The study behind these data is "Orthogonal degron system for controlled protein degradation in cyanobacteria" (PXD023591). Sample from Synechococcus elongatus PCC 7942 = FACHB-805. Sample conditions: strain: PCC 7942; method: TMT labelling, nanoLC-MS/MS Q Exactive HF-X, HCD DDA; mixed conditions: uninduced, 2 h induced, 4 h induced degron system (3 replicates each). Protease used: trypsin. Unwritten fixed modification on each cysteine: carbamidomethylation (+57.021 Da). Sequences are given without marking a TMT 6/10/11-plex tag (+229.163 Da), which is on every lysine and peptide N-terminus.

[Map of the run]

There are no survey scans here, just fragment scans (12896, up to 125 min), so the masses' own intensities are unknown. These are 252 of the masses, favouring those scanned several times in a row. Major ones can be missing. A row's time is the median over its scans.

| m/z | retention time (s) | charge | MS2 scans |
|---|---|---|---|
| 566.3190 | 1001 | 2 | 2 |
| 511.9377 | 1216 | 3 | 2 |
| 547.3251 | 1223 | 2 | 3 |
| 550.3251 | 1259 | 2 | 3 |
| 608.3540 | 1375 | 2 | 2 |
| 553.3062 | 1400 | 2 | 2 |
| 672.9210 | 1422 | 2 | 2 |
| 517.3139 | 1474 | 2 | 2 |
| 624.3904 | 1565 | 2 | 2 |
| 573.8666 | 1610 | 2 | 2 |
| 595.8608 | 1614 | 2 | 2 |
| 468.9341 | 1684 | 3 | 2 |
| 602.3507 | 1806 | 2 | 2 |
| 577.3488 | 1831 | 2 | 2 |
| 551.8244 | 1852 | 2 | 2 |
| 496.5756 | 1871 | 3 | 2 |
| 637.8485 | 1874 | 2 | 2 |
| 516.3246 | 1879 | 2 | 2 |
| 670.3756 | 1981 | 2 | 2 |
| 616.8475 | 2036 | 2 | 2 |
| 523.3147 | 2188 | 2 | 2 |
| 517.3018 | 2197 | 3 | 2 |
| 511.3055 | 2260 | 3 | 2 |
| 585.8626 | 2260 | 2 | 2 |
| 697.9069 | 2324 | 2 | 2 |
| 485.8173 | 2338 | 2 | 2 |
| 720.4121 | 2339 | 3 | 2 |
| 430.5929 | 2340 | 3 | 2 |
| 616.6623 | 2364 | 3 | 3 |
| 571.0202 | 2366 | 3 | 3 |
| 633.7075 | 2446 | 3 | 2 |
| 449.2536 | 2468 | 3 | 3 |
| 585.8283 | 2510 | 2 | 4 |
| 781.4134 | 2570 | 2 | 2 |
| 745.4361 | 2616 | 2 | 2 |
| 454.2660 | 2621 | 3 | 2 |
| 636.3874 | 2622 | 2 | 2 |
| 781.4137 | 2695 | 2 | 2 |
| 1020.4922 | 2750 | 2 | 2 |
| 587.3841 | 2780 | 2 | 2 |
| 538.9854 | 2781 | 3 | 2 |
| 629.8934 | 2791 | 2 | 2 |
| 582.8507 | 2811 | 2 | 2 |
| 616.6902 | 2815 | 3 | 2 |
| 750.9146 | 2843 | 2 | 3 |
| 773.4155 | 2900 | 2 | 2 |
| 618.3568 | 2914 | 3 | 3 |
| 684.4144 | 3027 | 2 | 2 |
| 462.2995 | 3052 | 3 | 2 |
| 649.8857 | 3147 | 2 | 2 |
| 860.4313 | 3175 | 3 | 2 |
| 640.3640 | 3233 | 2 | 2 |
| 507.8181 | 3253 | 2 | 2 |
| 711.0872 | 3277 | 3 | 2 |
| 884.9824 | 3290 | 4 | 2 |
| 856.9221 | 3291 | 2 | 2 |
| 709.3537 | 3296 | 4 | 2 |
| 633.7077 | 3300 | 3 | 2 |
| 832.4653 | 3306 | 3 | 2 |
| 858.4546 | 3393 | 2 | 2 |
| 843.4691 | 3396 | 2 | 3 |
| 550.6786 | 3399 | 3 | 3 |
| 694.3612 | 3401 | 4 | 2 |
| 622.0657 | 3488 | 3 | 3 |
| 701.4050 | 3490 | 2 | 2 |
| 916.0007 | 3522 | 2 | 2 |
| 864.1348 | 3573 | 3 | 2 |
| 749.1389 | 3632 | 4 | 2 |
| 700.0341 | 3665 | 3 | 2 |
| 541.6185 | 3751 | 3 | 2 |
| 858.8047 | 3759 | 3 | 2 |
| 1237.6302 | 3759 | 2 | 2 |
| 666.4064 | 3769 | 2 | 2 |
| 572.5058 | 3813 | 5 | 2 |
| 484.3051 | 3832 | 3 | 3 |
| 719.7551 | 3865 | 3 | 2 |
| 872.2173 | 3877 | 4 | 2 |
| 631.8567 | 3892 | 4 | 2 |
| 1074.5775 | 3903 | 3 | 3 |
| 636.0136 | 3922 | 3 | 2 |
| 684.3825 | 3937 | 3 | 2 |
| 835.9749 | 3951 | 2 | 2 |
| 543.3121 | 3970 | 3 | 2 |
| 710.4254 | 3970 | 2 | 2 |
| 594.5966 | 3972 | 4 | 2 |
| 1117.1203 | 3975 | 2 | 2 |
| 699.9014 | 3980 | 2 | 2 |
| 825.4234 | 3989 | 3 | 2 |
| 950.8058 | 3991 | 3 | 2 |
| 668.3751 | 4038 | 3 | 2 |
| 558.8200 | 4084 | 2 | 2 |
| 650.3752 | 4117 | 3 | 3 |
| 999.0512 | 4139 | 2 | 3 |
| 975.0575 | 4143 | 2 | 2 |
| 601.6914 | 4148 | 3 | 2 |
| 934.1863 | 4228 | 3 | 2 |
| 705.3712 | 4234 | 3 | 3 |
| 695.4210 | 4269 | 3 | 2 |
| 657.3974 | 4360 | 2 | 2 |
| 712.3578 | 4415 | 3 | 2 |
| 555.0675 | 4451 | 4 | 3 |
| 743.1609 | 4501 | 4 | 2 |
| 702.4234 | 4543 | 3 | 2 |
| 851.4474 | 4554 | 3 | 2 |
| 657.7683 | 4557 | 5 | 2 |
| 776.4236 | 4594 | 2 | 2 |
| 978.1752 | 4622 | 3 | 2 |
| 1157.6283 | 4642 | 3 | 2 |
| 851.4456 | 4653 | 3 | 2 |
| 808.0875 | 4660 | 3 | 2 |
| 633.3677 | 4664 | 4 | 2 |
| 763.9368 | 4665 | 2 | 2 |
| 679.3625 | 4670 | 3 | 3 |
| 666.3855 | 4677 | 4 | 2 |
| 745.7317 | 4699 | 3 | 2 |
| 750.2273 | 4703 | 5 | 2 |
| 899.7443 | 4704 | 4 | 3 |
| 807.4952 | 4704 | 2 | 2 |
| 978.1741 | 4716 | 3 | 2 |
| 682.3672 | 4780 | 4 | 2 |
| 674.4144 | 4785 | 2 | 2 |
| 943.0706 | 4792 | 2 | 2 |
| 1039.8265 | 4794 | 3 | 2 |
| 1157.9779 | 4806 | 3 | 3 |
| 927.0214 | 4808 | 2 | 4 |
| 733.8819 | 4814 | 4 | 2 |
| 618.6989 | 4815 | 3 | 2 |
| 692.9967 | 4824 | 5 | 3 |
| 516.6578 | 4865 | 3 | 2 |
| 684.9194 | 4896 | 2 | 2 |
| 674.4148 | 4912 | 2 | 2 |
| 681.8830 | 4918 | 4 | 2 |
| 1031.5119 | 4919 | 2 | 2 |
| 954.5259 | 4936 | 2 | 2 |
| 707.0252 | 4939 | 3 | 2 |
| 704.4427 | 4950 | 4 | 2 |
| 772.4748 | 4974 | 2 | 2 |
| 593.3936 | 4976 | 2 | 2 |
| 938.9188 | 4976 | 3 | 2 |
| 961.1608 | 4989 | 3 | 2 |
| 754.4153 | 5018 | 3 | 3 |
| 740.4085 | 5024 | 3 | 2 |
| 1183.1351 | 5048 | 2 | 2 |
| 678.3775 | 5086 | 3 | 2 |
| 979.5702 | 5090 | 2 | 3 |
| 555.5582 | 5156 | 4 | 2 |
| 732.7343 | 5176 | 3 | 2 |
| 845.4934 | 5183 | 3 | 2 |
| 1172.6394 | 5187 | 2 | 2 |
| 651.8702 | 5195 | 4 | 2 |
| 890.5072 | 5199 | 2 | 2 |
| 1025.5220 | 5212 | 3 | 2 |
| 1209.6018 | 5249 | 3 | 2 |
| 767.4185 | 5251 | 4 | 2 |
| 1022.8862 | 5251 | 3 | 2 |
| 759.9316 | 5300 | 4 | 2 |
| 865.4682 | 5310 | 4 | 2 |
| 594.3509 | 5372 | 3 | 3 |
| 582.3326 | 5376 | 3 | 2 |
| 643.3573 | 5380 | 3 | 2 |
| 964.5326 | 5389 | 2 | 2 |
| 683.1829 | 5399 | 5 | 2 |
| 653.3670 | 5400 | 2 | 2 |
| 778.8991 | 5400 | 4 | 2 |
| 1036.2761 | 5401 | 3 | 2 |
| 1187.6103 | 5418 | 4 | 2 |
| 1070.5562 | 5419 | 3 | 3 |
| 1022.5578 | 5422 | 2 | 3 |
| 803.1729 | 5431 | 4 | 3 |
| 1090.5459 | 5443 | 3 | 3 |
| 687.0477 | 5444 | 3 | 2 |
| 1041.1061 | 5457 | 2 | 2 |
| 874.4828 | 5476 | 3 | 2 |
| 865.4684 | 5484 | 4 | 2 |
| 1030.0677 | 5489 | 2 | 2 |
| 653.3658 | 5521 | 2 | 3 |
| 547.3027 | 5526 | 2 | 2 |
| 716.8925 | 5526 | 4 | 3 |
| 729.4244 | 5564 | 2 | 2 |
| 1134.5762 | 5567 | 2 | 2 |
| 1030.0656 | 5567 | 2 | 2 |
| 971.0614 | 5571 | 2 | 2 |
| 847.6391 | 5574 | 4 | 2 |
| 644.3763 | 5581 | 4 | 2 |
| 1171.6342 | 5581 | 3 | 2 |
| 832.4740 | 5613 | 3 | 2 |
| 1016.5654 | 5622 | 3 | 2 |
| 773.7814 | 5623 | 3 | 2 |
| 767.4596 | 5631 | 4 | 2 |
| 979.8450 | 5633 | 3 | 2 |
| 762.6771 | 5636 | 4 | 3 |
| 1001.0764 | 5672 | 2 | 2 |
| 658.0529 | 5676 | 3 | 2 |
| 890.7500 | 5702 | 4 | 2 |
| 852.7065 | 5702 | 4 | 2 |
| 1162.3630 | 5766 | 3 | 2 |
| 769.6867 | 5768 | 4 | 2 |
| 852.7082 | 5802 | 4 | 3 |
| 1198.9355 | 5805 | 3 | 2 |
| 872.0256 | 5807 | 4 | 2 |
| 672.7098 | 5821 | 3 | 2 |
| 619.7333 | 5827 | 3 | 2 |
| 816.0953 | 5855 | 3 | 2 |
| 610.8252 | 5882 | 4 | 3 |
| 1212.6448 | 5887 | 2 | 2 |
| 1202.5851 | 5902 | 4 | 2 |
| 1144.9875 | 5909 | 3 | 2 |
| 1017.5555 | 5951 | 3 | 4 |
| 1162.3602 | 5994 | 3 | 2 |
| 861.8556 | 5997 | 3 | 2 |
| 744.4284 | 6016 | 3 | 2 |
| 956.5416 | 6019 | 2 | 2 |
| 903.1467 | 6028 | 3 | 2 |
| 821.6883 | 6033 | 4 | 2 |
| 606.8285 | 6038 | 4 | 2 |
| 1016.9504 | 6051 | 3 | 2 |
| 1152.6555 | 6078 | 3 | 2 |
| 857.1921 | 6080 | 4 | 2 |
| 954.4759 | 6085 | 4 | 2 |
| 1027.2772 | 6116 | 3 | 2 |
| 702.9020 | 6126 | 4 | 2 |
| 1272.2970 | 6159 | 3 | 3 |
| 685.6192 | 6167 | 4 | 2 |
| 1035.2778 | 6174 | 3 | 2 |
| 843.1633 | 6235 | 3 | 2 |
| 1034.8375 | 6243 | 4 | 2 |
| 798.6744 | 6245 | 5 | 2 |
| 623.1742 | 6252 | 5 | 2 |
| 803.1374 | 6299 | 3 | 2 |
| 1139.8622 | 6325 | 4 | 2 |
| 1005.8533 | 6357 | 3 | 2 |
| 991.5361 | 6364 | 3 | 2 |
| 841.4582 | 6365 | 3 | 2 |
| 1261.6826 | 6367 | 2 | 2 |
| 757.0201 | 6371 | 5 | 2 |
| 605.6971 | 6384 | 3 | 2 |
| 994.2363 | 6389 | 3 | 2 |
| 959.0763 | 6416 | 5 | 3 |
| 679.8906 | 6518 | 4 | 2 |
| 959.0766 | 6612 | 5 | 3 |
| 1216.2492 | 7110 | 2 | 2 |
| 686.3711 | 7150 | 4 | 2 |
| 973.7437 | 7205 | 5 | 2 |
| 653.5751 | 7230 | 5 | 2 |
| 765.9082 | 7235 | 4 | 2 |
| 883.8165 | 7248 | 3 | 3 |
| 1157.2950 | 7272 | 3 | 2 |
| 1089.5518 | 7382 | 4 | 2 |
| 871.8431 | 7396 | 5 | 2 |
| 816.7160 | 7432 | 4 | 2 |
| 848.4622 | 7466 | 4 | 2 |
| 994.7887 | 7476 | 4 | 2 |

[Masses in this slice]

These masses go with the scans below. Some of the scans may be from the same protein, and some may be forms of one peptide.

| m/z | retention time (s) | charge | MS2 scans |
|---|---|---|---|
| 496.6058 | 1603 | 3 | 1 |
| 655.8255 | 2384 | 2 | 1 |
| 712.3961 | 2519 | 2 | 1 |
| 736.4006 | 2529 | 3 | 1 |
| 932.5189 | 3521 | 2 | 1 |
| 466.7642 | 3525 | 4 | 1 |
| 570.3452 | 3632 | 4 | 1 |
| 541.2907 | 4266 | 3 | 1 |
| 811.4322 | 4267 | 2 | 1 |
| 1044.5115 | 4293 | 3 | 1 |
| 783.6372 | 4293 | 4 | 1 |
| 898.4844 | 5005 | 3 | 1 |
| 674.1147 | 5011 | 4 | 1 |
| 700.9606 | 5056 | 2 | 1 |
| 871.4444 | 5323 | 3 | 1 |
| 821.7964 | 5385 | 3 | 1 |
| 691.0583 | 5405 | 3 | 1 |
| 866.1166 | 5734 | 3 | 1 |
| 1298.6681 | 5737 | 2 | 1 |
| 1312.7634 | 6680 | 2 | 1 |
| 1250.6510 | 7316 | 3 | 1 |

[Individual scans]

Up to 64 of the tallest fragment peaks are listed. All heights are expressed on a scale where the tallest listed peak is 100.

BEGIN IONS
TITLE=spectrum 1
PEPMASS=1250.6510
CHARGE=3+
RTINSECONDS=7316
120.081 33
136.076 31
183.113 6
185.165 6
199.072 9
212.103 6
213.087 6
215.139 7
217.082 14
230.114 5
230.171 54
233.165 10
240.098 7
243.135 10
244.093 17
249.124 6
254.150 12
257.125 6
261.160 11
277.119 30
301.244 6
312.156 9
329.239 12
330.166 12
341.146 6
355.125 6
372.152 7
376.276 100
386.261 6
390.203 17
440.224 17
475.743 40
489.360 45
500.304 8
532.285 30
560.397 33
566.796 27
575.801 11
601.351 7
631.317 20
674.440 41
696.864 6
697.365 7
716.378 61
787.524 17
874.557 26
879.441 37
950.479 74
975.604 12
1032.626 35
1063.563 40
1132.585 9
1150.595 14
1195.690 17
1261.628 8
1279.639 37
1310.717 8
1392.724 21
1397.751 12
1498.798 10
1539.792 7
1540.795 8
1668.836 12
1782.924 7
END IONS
Fragment assignments:
- imm(F), 120.08
- imm(Y), 136.08
- internal-TD-H2O, 199.07
- internal-QT-H2O, 212.10
- internal-EL-CO, 215.14
- internal-TD, 217.08
- internal-QT, 230.11
- intact tag, 230.17
- internal-LF-CO, 233.17
- internal-EL, 243.14
- internal-DQ, 244.09
- internal-FE-CO, 249.12
- internal-QQ, 257.13
- internal-LF, 261.16
- internal-FE, 277.12
- a1, 301.24
- internal-LSE-H2O, 312.16
- b1, 329.24
- internal-LSE, 330.17
- internal-DQQ, 372.15
- y1, 376.28
- b2, 386.26
- internal-ELF, 390.20
- y2, 489.36
- b3, 500.30
- y3, 560.40
- b4, 601.35
- y4, 674.44
- b5, 716.38
- y5, 787.52
- y6, 874.56
- b6, 879.44
- b7, 950.48
- y7, 975.60
- y8, 1032.63
- b8, 1063.56
- b9-H2O, 1132.59
- b9, 1150.60
- y9, 1195.69
- b10-H2O, 1261.63
- b10, 1279.64
- y10, 1310.72
- b11, 1392.72
- y11, 1397.75
- y12, 1498.80
- b12, 1539.79
- b12 13C, 1540.80
- b13, 1668.84
Proposed sequence: VGNTDYALSELFELVDQQTSDYGTSLNALK [confident, 99%]
Source protein: FHA domain containing protein (Synpcc7942_0565, Q31QS2)

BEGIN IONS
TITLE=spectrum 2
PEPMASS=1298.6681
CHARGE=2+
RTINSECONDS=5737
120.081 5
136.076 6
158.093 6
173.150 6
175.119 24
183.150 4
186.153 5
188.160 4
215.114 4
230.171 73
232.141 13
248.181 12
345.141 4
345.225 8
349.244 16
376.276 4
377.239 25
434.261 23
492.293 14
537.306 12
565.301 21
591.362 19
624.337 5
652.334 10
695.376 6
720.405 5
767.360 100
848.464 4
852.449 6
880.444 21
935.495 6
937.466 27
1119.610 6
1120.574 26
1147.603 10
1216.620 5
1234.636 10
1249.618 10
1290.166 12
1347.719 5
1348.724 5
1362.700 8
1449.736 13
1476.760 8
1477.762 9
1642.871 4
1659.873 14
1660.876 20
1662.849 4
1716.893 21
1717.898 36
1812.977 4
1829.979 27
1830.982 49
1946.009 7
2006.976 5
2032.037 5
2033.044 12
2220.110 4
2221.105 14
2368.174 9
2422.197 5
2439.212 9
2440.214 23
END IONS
Fragment assignments:
- imm(F), 120.08
- y1-NH3, 158.09
- y1, 175.12
- y2-NH3, 215.11
- intact tag, 230.17
- y2, 232.14
- internal-SQE, 345.14
- y3, 345.23
- a1, 349.24
- b1, 377.24
- b2, 434.26
- y4, 492.29
- a3, 537.31
- b3, 565.30
- y5, 591.36
- a4, 624.34
- b4, 652.33
- y6, 720.41
- b5, 767.36
- y7, 848.46
- a6, 852.45
- b6, 880.44
- y8, 935.50
- b7, 937.47
- a9, 1119.61
- y10, 1120.57
- b9, 1147.60
- b10-H2O, 1216.62
- b10, 1234.64
- y11, 1249.62
- parent-NH3 2+, 1290.17
- b11, 1347.72
- b11 13C, 1348.72
- y12, 1362.70
- y13, 1449.74
- b12, 1476.76
- b12 13C, 1477.76
- y15, 1659.87
- y15 13C, 1660.88
- y16, 1716.89
- y16 13C, 1717.90
- y17, 1829.98
- y17 13C, 1830.98
- y19, 2032.04
- y21, 2220.11
Proposed sequence: FGMSDLGPLSLEGQSQEVFLGR [confident, 99%]
Source protein: ATP-dependent zinc metalloprotease FtsH (ftsH, Q31PP7)

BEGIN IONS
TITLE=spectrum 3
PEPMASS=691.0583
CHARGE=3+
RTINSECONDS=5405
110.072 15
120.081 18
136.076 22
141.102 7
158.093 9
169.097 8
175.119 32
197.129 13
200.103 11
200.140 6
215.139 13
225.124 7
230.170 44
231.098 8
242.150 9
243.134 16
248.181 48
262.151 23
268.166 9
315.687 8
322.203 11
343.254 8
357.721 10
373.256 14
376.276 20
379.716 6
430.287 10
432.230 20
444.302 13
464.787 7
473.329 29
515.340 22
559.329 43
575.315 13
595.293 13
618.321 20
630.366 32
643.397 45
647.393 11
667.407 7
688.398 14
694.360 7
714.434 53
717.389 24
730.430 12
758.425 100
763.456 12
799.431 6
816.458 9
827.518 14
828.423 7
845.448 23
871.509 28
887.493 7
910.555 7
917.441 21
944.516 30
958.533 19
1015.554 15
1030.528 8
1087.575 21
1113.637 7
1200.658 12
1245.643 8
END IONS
Fragment assignments:
- y1-NH3, 158.09
- y1, 175.12
- intact tag, 230.17
- y2, 262.15
- b2, 430.29
- b3, 559.33
- y5, 618.32
- b4, 630.37
- y6, 717.39
- a5, 730.43
- b5, 758.43
- y7-NH3, 828.42
- y7, 845.45
- b6, 871.51
- y8, 958.53
- y9, 1087.58
- b8, 1113.64
- y10, 1200.66
Proposed sequence: SLEAQILELQVNLESR [confident, 99%]
Source protein: Uncharacterized protein (Synpcc7942_1436, Q31NA3)

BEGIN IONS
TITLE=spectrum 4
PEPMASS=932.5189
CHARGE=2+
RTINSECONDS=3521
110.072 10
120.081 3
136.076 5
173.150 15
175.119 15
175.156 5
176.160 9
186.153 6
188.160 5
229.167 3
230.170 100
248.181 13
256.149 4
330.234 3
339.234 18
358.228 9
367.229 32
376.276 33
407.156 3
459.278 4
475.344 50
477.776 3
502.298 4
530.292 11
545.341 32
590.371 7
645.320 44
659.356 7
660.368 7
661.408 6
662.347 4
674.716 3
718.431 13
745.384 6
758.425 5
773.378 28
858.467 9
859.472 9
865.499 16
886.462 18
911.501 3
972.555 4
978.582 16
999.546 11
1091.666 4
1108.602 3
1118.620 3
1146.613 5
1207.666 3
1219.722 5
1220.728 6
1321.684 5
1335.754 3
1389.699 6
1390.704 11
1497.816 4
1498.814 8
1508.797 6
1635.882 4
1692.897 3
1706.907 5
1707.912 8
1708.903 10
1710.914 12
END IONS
Fragment assignments:
- imm(H), 110.07
- imm(F), 120.08
- imm(Y), 136.08
- intact tag, 230.17
- a1, 339.23
- b1, 367.23
- y1, 376.28
- internal-YDQ, 407.16
- y2, 475.34
- a2, 502.30
- b2, 530.29
- y3, 590.37
- b3, 645.32
- y4, 661.41
- y5, 718.43
- a4, 745.38
- b4, 773.38
- a5, 858.47
- a5 13C, 859.47
- y6, 865.50
- b5, 886.46
- y7, 978.58
- b6, 999.55
- y8, 1091.67
- a7, 1118.62
- b7, 1146.61
- y9, 1219.72
- y9 13C, 1220.73
- b10, 1389.70
- y11, 1497.82
Proposed sequence: HYDQILFGADVK [confident, 99%]
Source protein: FHA domain containing protein (Synpcc7942_0565, Q31QS2)

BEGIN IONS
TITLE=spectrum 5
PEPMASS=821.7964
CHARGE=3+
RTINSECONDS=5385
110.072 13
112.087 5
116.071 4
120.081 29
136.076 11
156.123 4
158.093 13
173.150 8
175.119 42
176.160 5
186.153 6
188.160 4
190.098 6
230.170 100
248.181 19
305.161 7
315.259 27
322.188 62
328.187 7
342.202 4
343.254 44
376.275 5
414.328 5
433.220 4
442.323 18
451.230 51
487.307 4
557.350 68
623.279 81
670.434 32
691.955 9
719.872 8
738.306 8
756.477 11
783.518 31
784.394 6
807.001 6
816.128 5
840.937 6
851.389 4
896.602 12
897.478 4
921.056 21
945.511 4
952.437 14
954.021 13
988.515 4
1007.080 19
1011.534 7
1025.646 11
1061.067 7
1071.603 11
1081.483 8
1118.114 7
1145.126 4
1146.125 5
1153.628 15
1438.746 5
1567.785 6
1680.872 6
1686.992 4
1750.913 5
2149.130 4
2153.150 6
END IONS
Fragment assignments:
- imm(R-NH3), 112.09
- imm(F), 120.08
- y1-NH3, 158.09
- y1, 175.12
- intact tag, 230.17
- y2-NH3, 305.16
- a1, 315.26
- y2, 322.19
- internal-VDL, 328.19
- internal-DLL, 342.20
- b1, 343.25
- a2, 414.33
- y3-H2O, 433.22
- b2, 442.32
- y3, 451.23
- internal-EK, 487.31
- b3, 557.35
- y5, 623.28
- b4, 670.43
- b8 2+, 691.96
- y10 2+, 719.87
- y6, 738.31
- b9 2+, 756.48
- b5, 783.52
- y11 2+, 784.39
- b10 2+, 807.00
- parent-NH3 3+, 816.13
- y12 2+, 840.94
- y7, 851.39
- b6, 896.60
- y13 2+, 897.48
- b12 2+, 921.06
- y14-NH3 2+, 945.51
- y8, 952.44
- y14 2+, 954.02
- b14 2+, 1007.08
- y15 2+, 1011.53
- b7, 1025.65
- y16 2+, 1061.07
- b15 2+, 1071.60
- y9, 1081.48
- b16 2+, 1145.13
- y10, 1438.75
- y11, 1567.79
- y12, 1680.87
Proposed sequence: LVDLLIEKETIDGDEFR [confident, 99%]
Source protein: ATP-dependent zinc metalloprotease FtsH (ftsH, Q31PP7)

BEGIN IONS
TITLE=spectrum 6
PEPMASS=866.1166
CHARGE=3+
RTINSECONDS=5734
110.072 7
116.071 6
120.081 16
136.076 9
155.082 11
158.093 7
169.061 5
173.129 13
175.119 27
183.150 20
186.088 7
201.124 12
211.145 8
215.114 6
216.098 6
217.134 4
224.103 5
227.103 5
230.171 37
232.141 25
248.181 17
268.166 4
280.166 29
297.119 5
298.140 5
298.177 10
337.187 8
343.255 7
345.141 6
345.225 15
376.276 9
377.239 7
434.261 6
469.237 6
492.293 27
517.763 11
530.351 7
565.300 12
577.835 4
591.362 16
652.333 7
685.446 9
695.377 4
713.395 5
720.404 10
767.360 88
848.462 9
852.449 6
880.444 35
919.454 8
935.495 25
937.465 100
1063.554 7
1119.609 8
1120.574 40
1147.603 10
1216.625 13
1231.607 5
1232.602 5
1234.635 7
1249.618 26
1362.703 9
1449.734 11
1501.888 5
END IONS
The same neutral mass as scan 2, in a different charge state and at about the same time. Recurring here: that scan's y5, y6, y7, y8, y10, y11, y12 and y13.
Fragment assignments:
- imm(F), 120.08
- internal-GP, 155.08
- y1-NH3, 158.09
- internal-LS-CO, 173.13
- y1, 175.12
- internal-PL-CO, 183.15
- internal-GQ, 186.09
- internal-LS, 201.12
- internal-PL, 211.15
- y2-NH3, 215.11
- internal-QS, 216.10
- intact tag, 230.17
- y2, 232.14
- internal-LGP, 268.17
- internal-PLS-H2O, 280.17
- internal-PLS, 298.18
- internal-SQE, 345.14
- y3, 345.23
- b1, 377.24
- b2, 434.26
- y4, 492.29
- b3, 565.30
- y5, 591.36
- b4, 652.33
- y6, 720.40
- b5, 767.36
- y7, 848.46
- a6, 852.45
- b6, 880.44
- b7-H2O, 919.45
- y8, 935.50
- b7, 937.47
- y9, 1063.55
- a9, 1119.61
- y10, 1120.57
- b9, 1147.60
- b10-H2O, 1216.63
- y11-H2O, 1231.61
- y11-NH3, 1232.60
- b10, 1234.64
- y11, 1249.62
- y12, 1362.70
- y13, 1449.73
Proposed sequence: FGMSDLGPLSLEGQSQEVFLGR [confident, 99%]
Source protein: ATP-dependent zinc metalloprotease FtsH (ftsH, Q31PP7)

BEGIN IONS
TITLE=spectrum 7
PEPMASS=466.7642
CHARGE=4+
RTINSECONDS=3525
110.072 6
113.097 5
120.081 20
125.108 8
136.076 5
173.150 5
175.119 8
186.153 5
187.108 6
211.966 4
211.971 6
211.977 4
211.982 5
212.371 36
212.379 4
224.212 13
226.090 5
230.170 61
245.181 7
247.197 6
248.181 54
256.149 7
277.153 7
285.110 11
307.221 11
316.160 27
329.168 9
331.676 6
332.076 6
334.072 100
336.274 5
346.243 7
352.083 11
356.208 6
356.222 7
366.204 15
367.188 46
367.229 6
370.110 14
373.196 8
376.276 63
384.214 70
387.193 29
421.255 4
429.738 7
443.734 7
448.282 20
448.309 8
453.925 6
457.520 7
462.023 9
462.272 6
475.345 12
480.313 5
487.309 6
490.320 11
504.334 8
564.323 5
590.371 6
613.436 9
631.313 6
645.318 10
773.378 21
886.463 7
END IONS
Same neutral mass as scan 4, at another charge and at about the same time. Recurring here: that scan's b1, b3, b4, b5, y1, y2 and y3.
Fragment assignments:
- imm(H), 110.07
- imm(F), 120.08
- imm(Y), 136.08
- intact tag, 230.17
- b1, 367.23
- y1, 376.28
- b4 2+, 387.19
- b5 2+, 443.73
- y2, 475.35
- y3, 590.37
- b3, 645.32
- b4, 773.38
- b5, 886.46
Proposed sequence: HYDQILFGADVK [confident, 99%]
Source protein: FHA domain containing protein (Synpcc7942_0565, Q31QS2)

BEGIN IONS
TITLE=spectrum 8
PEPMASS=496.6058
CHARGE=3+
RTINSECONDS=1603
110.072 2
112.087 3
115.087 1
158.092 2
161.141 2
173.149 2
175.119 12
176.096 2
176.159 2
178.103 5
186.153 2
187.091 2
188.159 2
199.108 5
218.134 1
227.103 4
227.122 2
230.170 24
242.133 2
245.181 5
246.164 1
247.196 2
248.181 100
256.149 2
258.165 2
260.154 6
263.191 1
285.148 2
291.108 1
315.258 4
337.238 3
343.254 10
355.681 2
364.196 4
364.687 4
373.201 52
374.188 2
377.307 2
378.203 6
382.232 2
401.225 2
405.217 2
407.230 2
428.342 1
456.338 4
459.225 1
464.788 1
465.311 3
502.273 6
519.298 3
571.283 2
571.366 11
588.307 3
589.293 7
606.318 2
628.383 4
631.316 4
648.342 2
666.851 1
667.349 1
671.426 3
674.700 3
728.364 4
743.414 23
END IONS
Fragment assignments:
- imm(R-NH3), 112.09
- y1-NH3, 158.09
- y1, 175.12
- internal-PE-CO, 199.11
- internal-PE, 227.10
- intact tag, 230.17
- y4 2+, 260.15
- a1, 315.26
- b1, 343.25
- y6-H2O 2+, 364.20
- y6-NH3 2+, 364.69
- y6 2+, 373.20
- y3-NH3, 401.23
- a2, 428.34
- b2, 456.34
- y8 2+, 459.23
- y4-NH3, 502.27
- y4, 519.30
- internal-PETSR, 571.28
- b3, 571.37
- b4, 628.38
- y5-NH3, 631.32
- y5, 648.34
- y6-NH3, 728.36
- b5, 743.41
Proposed sequence: LIDGDPETSRR [confident, 99%]
Source protein: FHA domain containing protein (Synpcc7942_0565, Q31QS2)

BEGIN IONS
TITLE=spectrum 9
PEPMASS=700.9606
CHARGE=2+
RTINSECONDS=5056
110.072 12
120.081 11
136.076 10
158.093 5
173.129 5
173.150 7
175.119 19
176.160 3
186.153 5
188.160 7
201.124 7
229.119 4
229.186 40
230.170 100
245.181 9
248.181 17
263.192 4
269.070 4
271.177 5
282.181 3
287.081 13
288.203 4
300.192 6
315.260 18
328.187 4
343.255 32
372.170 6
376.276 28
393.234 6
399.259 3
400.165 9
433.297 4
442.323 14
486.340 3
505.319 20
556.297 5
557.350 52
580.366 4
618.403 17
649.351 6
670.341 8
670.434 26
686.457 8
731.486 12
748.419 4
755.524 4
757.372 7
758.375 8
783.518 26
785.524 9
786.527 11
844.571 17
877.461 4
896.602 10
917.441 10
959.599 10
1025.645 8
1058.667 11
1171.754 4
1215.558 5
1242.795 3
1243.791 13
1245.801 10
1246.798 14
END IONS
Against scan 5, the neutral mass is about 1062.46 Da lighter. The peaks in common include scan 5's b1, b2, b3, b4, b5, b6 and b7. Moved by the same mass: that scan's y10 to 376.28 (y1 here), y11 to 505.32 (y2 here), y12 to 618.40 (y3 here).
Fragment assignments:
- intact tag, 230.17
- a1, 315.26
- internal-VDL, 328.19
- b1, 343.26
- y1, 376.28
- b2, 442.32
- y2, 505.32
- b3, 557.35
- y3, 618.40
- b4, 670.43
- y4, 731.49
- a5, 755.52
- b5, 783.52
- y5, 844.57
- b6, 896.60
- y6, 959.60
- b7, 1025.65
- y7, 1058.67
Proposed sequence: LVDLLIEK [confident, 99%]
Source protein: ATP-dependent zinc metalloprotease FtsH (ftsH, Q31PP7)
Apparently also in the isolation window: YYNSLGDDGVVSIVVLR, 3+, precursor 700.05. Ions: y1 175.12, y2 288.20, y4 486.34, b2 556.30, b3 670.34, y6 686.46, b4 757.37, y7 785.52

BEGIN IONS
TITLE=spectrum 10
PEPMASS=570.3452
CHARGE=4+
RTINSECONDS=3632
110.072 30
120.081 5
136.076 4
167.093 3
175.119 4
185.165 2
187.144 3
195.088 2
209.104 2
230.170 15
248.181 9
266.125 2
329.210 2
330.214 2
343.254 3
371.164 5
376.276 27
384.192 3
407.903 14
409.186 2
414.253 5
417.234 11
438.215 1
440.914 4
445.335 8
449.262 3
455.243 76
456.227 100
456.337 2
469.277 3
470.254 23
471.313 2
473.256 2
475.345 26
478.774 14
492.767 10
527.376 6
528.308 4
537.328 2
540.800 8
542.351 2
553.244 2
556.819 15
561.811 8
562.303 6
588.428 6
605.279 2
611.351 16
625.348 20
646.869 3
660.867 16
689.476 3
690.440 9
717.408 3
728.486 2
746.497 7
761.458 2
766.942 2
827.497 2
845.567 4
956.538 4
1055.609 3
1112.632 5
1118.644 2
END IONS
Fragment assignments:
- imm(H), 110.07
- imm(Y), 136.08
- internal-GH-CO, 167.09
- internal-GH, 195.09
- internal-HA, 209.10
- intact tag, 230.17
- internal-GHA, 266.13
- b1, 343.25
- y1, 376.28
- b5 2+, 414.25
- b9 3+, 417.23
- b10 3+, 440.91
- b2, 456.34
- y7-NH3 2+, 471.31
- y2, 475.35
- b6 2+, 478.77
- b3, 527.38
- b7 2+, 528.31
- b8 2+, 556.82
- y3, 588.43
- b9 2+, 625.35
- b10 2+, 660.87
- y4, 689.48
- b4, 690.44
- b11 2+, 717.41
- y5-H2O, 728.49
- y5, 746.50
- b12 2+, 766.94
- b5, 827.50
- y6, 845.57
- b6, 956.54
- b7, 1055.61
- b8, 1112.63
Proposed sequence: LIAYHEVGHAIVGTLVK [confident, 99%]
Source protein: ATP-dependent zinc metalloprotease FtsH (ftsH, Q31PP7)

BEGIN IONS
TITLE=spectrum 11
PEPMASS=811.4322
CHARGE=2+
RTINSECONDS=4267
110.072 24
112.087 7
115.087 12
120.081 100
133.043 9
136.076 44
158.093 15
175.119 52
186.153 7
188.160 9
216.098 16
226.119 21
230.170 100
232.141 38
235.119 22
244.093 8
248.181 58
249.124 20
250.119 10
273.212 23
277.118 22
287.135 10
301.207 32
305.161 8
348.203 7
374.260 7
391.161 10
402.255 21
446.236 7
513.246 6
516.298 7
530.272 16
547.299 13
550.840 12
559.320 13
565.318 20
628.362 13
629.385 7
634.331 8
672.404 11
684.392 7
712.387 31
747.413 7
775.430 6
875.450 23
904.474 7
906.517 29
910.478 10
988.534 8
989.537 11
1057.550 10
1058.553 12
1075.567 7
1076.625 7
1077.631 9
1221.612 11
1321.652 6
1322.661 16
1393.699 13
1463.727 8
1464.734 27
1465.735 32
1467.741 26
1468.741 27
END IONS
Fragment assignments:
- imm(R-NH3), 112.09
- imm(F), 120.08
- imm(Y), 136.08
- y1-NH3, 158.09
- y1, 175.12
- intact tag, 230.17
- a1, 273.21
- b1, 301.21
- y2-NH3, 305.16
- a2, 374.26
- b2, 402.26
- y4-NH3, 530.27
- y4, 547.30
- b3, 565.32
- y5, 634.33
- a4, 684.39
- b4, 712.39
- y6, 747.41
- b5, 875.45
- y7, 910.48
- b6, 988.53
- y8, 1057.55
- y8 13C, 1058.55
- b7, 1075.57
- y10, 1321.65
Proposed sequence: ATYFYLSPQFR [confident, 99%]
Source protein: FHA domain containing protein (Synpcc7942_0565, Q31QS2)

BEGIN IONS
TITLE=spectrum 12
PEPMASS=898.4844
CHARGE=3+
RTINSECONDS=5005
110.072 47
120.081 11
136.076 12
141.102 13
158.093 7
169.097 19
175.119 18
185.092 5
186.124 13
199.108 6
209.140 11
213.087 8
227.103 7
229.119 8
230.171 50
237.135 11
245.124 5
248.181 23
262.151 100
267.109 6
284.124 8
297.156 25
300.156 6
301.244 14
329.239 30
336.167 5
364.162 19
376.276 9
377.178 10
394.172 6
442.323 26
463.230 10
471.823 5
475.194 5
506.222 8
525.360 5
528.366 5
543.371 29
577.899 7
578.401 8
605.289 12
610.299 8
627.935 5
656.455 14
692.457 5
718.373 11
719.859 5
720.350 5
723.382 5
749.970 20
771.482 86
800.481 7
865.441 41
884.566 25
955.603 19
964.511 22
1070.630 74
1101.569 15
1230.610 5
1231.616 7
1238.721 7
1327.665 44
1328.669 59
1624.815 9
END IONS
Fragment assignments:
- imm(H), 110.07
- imm(F), 120.08
- internal-PA-CO, 141.10
- y1-NH3, 158.09
- internal-PA, 169.10
- y1, 175.12
- internal-DP-CO, 185.09
- internal-PE-CO, 199.11
- internal-HV-CO, 209.14
- internal-DP, 213.09
- internal-PE, 227.10
- internal-LD, 229.12
- intact tag, 230.17
- internal-HV, 237.14
- y2-NH3, 245.12
- y2, 262.15
- internal-EH, 267.11
- internal-ADP, 284.12
- internal-PAQ, 297.16
- internal-DLA, 300.16
- a1, 301.24
- b1, 329.24
- internal-PEH, 364.16
- y3, 377.18
- b2, 442.32
- internal-PEHV, 463.23
- y4, 506.22
- b3-H2O, 525.36
- b3, 543.37
- y5, 605.29
- internal-PEHVF, 610.30
- b4, 656.46
- y6, 718.37
- y12-NH3 2+, 719.86
- internal-PEHVFI, 723.38
- b5, 771.48
- y7, 865.44
- b6, 884.57
- b7, 955.60
- y8, 964.51
- b8, 1070.63
- y9, 1101.57
- y10, 1230.61
- y10 13C, 1231.62
- b10, 1238.72
- y11, 1327.67
- y11 13C, 1328.67
Proposed sequence: VLTLDLADPAQPEHVFIVEDSR [confident, 99%]
Source protein: FHA domain containing protein (Synpcc7942_0565, Q31QS2)

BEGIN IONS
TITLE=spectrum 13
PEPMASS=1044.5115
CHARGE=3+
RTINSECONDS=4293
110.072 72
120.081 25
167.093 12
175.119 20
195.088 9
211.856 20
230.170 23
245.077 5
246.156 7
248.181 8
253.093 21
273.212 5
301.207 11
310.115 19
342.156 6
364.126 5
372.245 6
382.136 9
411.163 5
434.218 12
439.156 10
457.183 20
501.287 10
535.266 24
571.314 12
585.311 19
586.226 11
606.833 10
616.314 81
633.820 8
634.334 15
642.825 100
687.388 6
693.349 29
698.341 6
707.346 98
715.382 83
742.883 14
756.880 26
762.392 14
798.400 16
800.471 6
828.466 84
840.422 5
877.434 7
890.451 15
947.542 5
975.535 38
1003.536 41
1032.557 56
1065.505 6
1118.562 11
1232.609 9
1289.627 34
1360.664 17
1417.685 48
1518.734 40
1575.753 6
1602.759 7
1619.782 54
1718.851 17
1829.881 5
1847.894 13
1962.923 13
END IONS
Fragment assignments:
- imm(H), 110.07
- imm(F), 120.08
- internal-GH-CO, 167.09
- y1, 175.12
- internal-GH, 195.09
- intact tag, 230.17
- internal-ED, 245.08
- y2, 246.16
- internal-HD, 253.09
- a1, 273.21
- b1, 301.21
- internal-GHD, 310.12
- internal-FGH, 342.16
- internal-HDE-H2O, 364.13
- b2, 372.25
- internal-HDE, 382.14
- y4, 434.22
- internal-GHDE, 439.16
- internal-FGHD, 457.18
- b3, 501.29
- y5, 535.27
- b9 2+, 585.31
- b4, 616.31
- b10-H2O 2+, 633.82
- y6, 634.33
- b10 2+, 642.83
- a5, 687.39
- b11-H2O 2+, 698.34
- b11 2+, 707.35
- b5, 715.38
- b12 2+, 756.88
- y7, 762.39
- b13-H2O 2+, 798.40
- a6, 800.47
- b6, 828.47
- b15-H2O 2+, 877.43
- y8, 890.45
- a7, 947.54
- b7, 975.54
- y9, 1003.54
- b8, 1032.56
- y10, 1118.56
- y11, 1232.61
- y12, 1289.63
- y13, 1360.66
- y14, 1417.69
- y15, 1518.73
- y16-NH3, 1602.76
- y16, 1619.78
- y17, 1718.85
- y18-H2O, 1829.88
- y18, 1847.89
- y19, 1962.92
Proposed sequence: AAEDVIFGHDEVTTGAGNDLQQVTGMAR [confident, 99%]
Source protein: ATP-dependent zinc metalloprotease FtsH (ftsH, Q31PP7)

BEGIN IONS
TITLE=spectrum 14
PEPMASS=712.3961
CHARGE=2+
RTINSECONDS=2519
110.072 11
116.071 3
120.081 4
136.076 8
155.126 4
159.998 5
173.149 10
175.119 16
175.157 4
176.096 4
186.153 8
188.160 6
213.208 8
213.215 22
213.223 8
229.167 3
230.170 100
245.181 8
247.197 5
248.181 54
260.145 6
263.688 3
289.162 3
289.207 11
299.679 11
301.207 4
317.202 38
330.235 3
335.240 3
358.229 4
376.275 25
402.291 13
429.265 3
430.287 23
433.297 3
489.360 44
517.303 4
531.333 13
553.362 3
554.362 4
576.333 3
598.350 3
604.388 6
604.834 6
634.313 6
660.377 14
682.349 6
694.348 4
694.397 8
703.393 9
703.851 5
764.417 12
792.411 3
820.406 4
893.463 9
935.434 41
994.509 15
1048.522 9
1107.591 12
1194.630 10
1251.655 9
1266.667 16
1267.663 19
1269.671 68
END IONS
Fragment assignments:
- intact tag, 230.17
- a1, 289.21
- b1, 317.20
- y1, 376.28
- a2, 402.29
- b2, 430.29
- y2, 489.36
- b3, 531.33
- y3, 604.39
- b4, 660.38
- parent-H2O 2+, 703.39
- y4, 764.42
- a5, 792.41
- b5, 820.41
- y5, 893.46
- b6, 935.43
- y6, 994.51
- b7, 1048.52
- y7, 1107.59
Proposed sequence: SITECDLK [confident, 99%]
Source protein: FHA domain containing protein (Synpcc7942_0565, Q31QS2)

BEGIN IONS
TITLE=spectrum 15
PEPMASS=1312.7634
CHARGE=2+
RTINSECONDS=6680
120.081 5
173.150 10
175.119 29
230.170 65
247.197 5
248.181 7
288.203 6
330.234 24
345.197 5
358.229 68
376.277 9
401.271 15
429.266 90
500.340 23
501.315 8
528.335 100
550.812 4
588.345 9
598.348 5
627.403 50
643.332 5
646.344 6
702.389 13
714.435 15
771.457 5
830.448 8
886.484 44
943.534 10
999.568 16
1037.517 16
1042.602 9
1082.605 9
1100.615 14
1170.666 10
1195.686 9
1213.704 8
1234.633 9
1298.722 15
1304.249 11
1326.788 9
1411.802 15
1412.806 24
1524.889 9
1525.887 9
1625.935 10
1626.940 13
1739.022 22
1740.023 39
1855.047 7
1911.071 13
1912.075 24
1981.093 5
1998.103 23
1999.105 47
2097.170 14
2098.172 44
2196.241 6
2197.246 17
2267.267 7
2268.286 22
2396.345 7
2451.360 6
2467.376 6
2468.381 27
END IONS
Fragment assignments:
- y1, 175.12
- intact tag, 230.17
- y2, 288.20
- a1, 330.23
- b1, 358.23
- a2, 401.27
- b2, 429.27
- a3, 500.34
- y5, 501.32
- b3, 528.34
- y6, 588.35
- b4, 627.40
- y7, 702.39
- b5, 714.44
- b6, 771.46
- y8, 830.45
- b7, 886.48
- y9, 943.53
- b8, 999.57
- y10, 1042.60
- b9-H2O, 1082.61
- b9, 1100.62
- y11, 1170.67
- b10-H2O, 1195.69
- b10, 1213.70
- y12, 1298.72
- parent-NH3 2+, 1304.25
- b11, 1326.79
- y13, 1411.80
- y13 13C, 1412.81
- y14, 1524.89
- y14 13C, 1525.89
- y15, 1625.94
- y15 13C, 1626.94
- y16, 1739.02
- y16 13C, 1740.02
- y18, 1911.07
- y18 13C, 1912.08
- y19, 1998.10
- y19 13C, 1999.11
- y20, 2097.17
- y21, 2196.24
- y22, 2267.27
Proposed sequence: QAVVSGDLTIIQQVLQNSAAALR [probable, 90%]
Source protein: FHA domain containing protein (Synpcc7942_0565, Q31QS2)

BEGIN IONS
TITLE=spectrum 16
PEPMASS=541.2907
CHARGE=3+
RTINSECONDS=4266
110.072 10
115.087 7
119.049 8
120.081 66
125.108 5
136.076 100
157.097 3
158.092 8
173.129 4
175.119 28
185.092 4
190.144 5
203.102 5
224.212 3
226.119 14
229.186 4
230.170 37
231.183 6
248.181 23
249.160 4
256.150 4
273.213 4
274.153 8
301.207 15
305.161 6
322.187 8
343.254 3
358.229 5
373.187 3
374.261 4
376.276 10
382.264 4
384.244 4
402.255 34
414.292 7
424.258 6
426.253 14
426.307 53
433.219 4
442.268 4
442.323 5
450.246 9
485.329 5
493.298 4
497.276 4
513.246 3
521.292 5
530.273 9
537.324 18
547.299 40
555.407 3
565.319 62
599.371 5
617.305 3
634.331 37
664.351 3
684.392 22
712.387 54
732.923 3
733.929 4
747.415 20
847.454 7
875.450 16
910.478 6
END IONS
The same neutral mass as scan 11, at another charge and at about the same time. Shared peaks include that scan's b3, b4, b5, y1, y4, y5, y6 and y7.
Fragment assignments:
- imm(F), 120.08
- imm(Y), 136.08
- internal-SP-CO, 157.10
- y1-NH3, 158.09
- y1, 175.12
- internal-SP, 185.09
- internal-PQ, 226.12
- intact tag, 230.17
- a1, 273.21
- y4 2+, 274.15
- b1, 301.21
- y2-NH3, 305.16
- y2, 322.19
- internal-PQF, 373.19
- a2, 374.26
- b2-H2O, 384.24
- b2, 402.26
- y3-NH3, 433.22
- y3, 450.25
- y4-NH3, 530.27
- a3, 537.32
- y4, 547.30
- b3, 565.32
- y5-NH3, 617.31
- y5, 634.33
- a4, 684.39
- b4, 712.39
- y6, 747.42
- a5, 847.45
- b5, 875.45
- y7, 910.48
Proposed sequence: ATYFYLSPQFR [confident, 99%]
Source protein: FHA domain containing protein (Synpcc7942_0565, Q31QS2)

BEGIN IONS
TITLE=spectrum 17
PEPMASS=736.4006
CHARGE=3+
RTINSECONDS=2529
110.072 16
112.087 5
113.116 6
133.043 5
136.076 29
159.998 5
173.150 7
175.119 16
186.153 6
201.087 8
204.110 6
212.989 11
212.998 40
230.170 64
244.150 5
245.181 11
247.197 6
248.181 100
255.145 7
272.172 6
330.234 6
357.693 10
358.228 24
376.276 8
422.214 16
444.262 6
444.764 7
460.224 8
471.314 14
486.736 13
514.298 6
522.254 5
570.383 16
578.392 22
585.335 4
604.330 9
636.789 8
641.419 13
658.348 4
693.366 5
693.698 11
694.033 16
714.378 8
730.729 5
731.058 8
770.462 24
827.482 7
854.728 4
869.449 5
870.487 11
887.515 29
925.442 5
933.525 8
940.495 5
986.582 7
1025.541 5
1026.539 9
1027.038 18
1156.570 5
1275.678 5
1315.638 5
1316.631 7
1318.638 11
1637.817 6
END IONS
Fragment assignments:
- imm(R-NH3), 112.09
- imm(C(cam)), 133.04
- imm(Y), 136.08
- y1, 175.12
- intact tag, 230.17
- a1, 330.23
- b1, 358.23
- y5 2+, 444.26
- y5 2+ 13C, 444.76
- b2, 471.31
- b3, 570.38
- b4, 641.42
- parent-NH3 3+, 730.73
- parent-NH3 3+ 13C, 731.06
- b5, 770.46
- y5-NH3, 870.49
- y5, 887.52
- b6, 933.53
- y6, 986.58
- y11, 1637.82
Proposed sequence: QIVAEYCQVPEKER [confident, 99%]
Source protein: ATP-dependent zinc metalloprotease FtsH (ftsH, Q31PP7)

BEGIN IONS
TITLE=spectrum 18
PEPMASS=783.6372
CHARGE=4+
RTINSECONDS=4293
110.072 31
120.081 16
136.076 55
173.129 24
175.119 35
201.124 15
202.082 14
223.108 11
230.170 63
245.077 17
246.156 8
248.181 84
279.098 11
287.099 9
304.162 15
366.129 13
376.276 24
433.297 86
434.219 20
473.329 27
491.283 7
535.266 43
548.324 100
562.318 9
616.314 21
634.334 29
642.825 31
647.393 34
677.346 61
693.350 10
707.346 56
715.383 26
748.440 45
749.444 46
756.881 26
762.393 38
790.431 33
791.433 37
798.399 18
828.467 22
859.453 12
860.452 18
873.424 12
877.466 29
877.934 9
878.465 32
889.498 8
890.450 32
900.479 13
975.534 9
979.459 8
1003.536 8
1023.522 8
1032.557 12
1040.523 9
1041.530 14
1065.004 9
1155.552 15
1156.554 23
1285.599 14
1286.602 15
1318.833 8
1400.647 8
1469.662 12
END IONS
Same neutral mass as scan 13, at another charge and at about the same time. Recurring here: that scan's y1, y2, y4, y5, y6, y7, y8 and y9.
Fragment assignments:
- imm(H), 110.07
- imm(F), 120.08
- y1, 175.12
- intact tag, 230.17
- y2, 246.16
- internal-GND, 287.10
- y4, 434.22
- y5, 535.27
- b4, 616.31
- y6, 634.33
- b10 2+, 642.83
- b11 2+, 707.35
- b5, 715.38
- b12 2+, 756.88
- y7, 762.39
- b13-H2O 2+, 798.40
- b6, 828.47
- y8-NH3, 873.42
- y8, 890.45
- b7, 975.53
- y9, 1003.54
- b8, 1032.56
- b19 2+, 1065.00
Proposed sequence: AAEDVIFGHDEVTTGAGNDLQQVTGMAR [confident, 99%]
Source protein: ATP-dependent zinc metalloprotease FtsH (ftsH, Q31PP7)

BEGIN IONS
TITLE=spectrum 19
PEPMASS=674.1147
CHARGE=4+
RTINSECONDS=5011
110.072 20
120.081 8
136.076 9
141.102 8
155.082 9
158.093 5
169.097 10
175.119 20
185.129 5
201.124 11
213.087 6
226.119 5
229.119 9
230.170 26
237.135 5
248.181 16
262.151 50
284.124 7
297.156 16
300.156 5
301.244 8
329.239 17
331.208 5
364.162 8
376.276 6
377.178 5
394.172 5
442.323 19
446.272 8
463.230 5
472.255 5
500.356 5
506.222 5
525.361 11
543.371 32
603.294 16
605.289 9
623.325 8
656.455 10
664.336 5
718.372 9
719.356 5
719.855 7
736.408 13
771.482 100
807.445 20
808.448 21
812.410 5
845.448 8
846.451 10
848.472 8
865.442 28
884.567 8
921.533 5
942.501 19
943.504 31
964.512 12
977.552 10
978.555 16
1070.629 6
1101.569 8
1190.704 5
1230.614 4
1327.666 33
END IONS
Same neutral mass as scan 12, in a different charge state and at about the same time. The peaks in common include scan 12's y4, y5, y6, y7, y8, y9, y10 and y11.
Fragment assignments:
- imm(H), 110.07
- imm(F), 120.08
- internal-PA-CO, 141.10
- y1-NH3, 158.09
- internal-PA, 169.10
- y1, 175.12
- internal-LA, 185.13
- internal-LD-CO, 201.12
- internal-DP, 213.09
- internal-QP, 226.12
- internal-LD, 229.12
- intact tag, 230.17
- internal-HV, 237.14
- y2, 262.15
- internal-ADP, 284.12
- internal-PAQ, 297.16
- internal-DLA, 300.16
- a1, 301.24
- b1, 329.24
- internal-PEH, 364.16
- y3, 377.18
- b2, 442.32
- internal-PEHV, 463.23
- y4, 506.22
- b3-H2O, 525.36
- b3, 543.37
- y5, 605.29
- b4, 656.46
- y11 2+, 664.34
- y6, 718.37
- y12-H2O 2+, 719.36
- y12-NH3 2+, 719.86
- b5, 771.48
- y14 2+, 812.41
- y7, 865.44
- b6, 884.57
- y8, 964.51
- b8, 1070.63
- y9, 1101.57
- y10, 1230.61
- y11, 1327.67
Proposed sequence: VLTLDLADPAQPEHVFIVEDSR [confident, 99%]
Source protein: FHA domain containing protein (Synpcc7942_0565, Q31QS2)
Apparently also in the isolation window: ETYLALGVPGASVAEGVR, 3+, precursor 673.38. Ions: y3 331.21, b3 623.33, b4 736.41, b5 807.45, y9 845.45, y10 942.50, b7 977.55

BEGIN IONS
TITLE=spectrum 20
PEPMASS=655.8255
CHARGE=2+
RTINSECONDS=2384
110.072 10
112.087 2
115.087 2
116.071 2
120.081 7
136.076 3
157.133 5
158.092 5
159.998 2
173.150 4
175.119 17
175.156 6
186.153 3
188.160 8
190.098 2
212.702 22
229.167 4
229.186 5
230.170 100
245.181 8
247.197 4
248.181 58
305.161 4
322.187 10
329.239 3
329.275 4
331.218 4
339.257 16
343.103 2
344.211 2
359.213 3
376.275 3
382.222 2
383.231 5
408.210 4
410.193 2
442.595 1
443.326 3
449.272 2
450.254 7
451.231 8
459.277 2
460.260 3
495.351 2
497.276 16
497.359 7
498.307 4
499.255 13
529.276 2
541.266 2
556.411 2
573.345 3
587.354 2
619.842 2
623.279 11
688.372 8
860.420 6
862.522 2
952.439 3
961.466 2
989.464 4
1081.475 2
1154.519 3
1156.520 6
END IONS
Against scan 5, this peptide measures about 1152.73 Da lighter. Recurring here: scan 5's y1, y2, y3, y5 and y8.
Fragment assignments:
- imm(R-NH3), 112.09
- imm(F), 120.08
- y1-NH3, 158.09
- y1, 175.12
- intact tag, 230.17
- y2-NH3, 305.16
- y2, 322.19
- a1, 331.22
- b1, 359.21
- y3, 451.23
- b2, 460.26
- b3, 573.35
- y5, 623.28
- b4, 688.37
- b6, 860.42
- y8, 952.44
- a7, 961.47
- b7, 989.46
Proposed sequence: ETIDGDEFR [confident, 99%]
Source protein: ATP-dependent zinc metalloprotease FtsH (ftsH, Q31PP7)

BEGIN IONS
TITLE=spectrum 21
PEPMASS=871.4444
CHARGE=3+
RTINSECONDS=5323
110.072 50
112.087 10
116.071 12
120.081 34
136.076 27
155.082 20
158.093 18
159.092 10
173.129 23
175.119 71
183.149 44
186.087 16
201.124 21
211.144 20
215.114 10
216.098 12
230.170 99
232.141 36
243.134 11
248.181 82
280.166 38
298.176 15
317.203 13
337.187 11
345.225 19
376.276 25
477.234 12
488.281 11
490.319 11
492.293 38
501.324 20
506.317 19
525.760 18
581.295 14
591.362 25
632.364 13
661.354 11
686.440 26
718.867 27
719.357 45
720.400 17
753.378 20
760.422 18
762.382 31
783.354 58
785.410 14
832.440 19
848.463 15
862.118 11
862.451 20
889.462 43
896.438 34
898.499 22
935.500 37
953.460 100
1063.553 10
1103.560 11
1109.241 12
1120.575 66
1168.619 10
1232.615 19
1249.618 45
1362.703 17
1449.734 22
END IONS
Compared with scan 6, the neutral mass is about 15.98 Da heavier. Recurring here: scan 6's y6, y7, y8, y9, y10, y11, y12 and y13. Shifted by that mass: scan 6's b3 to 581.30, b5 to 783.35, b6 to 896.44, b7 to 953.46.
Fragment assignments:
- imm(R-NH3), 112.09
- imm(F), 120.08
- internal-GP, 155.08
- y1-NH3, 158.09
- internal-LS-CO, 173.13
- y1, 175.12
- internal-PL-CO, 183.15
- internal-GQ, 186.09
- internal-LS, 201.12
- internal-PL, 211.14
- y2-NH3, 215.11
- internal-QS, 216.10
- intact tag, 230.17
- y2, 232.14
- internal-LE, 243.13
- internal-PLS-H2O, 280.17
- internal-PLS, 298.18
- y3, 345.23
- y4, 492.29
- b3, 581.30
- y5, 591.36
- b5-CH4SO, 719.36
- y6, 720.40
- b5, 783.35
- b6-CH4SO, 832.44
- y7, 848.46
- b7-CH4SO, 889.46
- b6, 896.44
- y8, 935.50
- b7, 953.46
- y9, 1063.55
- y10, 1120.58
- b10-H2O, 1232.62
- y11, 1249.62
- y12, 1362.70
- y13, 1449.73
Proposed sequence: FGM[+15.9949]SDLGPLSLEGQSQEVFLGR [confident, 99%]
Source protein: ATP-dependent zinc metalloprotease FtsH (ftsH, Q31PP7)

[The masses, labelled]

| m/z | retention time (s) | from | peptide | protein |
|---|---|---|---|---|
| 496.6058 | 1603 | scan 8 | LIDGDPETSRR | FHA domain containing protein (Q31QS2) |
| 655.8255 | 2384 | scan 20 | ETIDGDEFR | ftsH |
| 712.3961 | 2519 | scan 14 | SITECDLK | FHA domain containing protein (Q31QS2) |
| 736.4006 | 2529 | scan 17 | QIVAEYCQVPEKER | ftsH |
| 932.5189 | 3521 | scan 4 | HYDQILFGADVK | FHA domain containing protein (Q31QS2) |
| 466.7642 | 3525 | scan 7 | HYDQILFGADVK | FHA domain containing protein (Q31QS2) |
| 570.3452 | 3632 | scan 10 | LIAYHEVGHAIVGTLVK | ftsH |
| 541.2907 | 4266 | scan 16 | ATYFYLSPQFR | FHA domain containing protein (Q31QS2) |
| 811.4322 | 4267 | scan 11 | ATYFYLSPQFR | FHA domain containing protein (Q31QS2) |
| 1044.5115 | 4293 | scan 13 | AAEDVIFGHDEVTTGAGNDLQQVTGMAR | ftsH |
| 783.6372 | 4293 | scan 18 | AAEDVIFGHDEVTTGAGNDLQQVTGMAR | ftsH |
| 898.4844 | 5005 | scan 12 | VLTLDLADPAQPEHVFIVEDSR | FHA domain containing protein (Q31QS2) |
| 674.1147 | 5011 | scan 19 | VLTLDLADPAQPEHVFIVEDSR | FHA domain containing protein (Q31QS2) |
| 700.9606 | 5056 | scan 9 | LVDLLIEK | ftsH |
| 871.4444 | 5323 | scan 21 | FGM[+15.9949]SDLGPLSLEGQSQEVFLGR | ftsH |
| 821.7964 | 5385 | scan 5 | LVDLLIEKETIDGDEFR | ftsH |
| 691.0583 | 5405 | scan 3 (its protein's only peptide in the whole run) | SLEAQILELQVNLESR | Uncharacterized protein (Q31NA3) (rests on one peptide) |
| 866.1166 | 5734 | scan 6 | FGMSDLGPLSLEGQSQEVFLGR | ftsH |
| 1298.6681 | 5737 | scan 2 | FGMSDLGPLSLEGQSQEVFLGR | ftsH |
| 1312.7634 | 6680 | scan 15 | QAVVSGDLTIIQQVLQNSAAALR | FHA domain containing protein (Q31QS2) |
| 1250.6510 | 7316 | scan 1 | VGNTDYALSELFELVDQQTSDYGTSLNALK | FHA domain containing protein (Q31QS2) |

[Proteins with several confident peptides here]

- Scans 1, 4, 7, 8, 11, 12, 14, 15, 16 and 19: 7 peptides of FHA domain containing protein (Synpcc7942_0565, Q31QS2). These scans cover residues 12-64, 76-97, 147-157 and 168-198 of its 220 residues.
- Scans 2, 5, 6, 9, 10, 13, 17, 18, 20 and 21: 7 peptides of ATP-dependent zinc metalloprotease FtsH (ftsH, Q31PP7). These scans cover residues 431-447, 495-522, 528-549 and 594-624 of its 630 residues.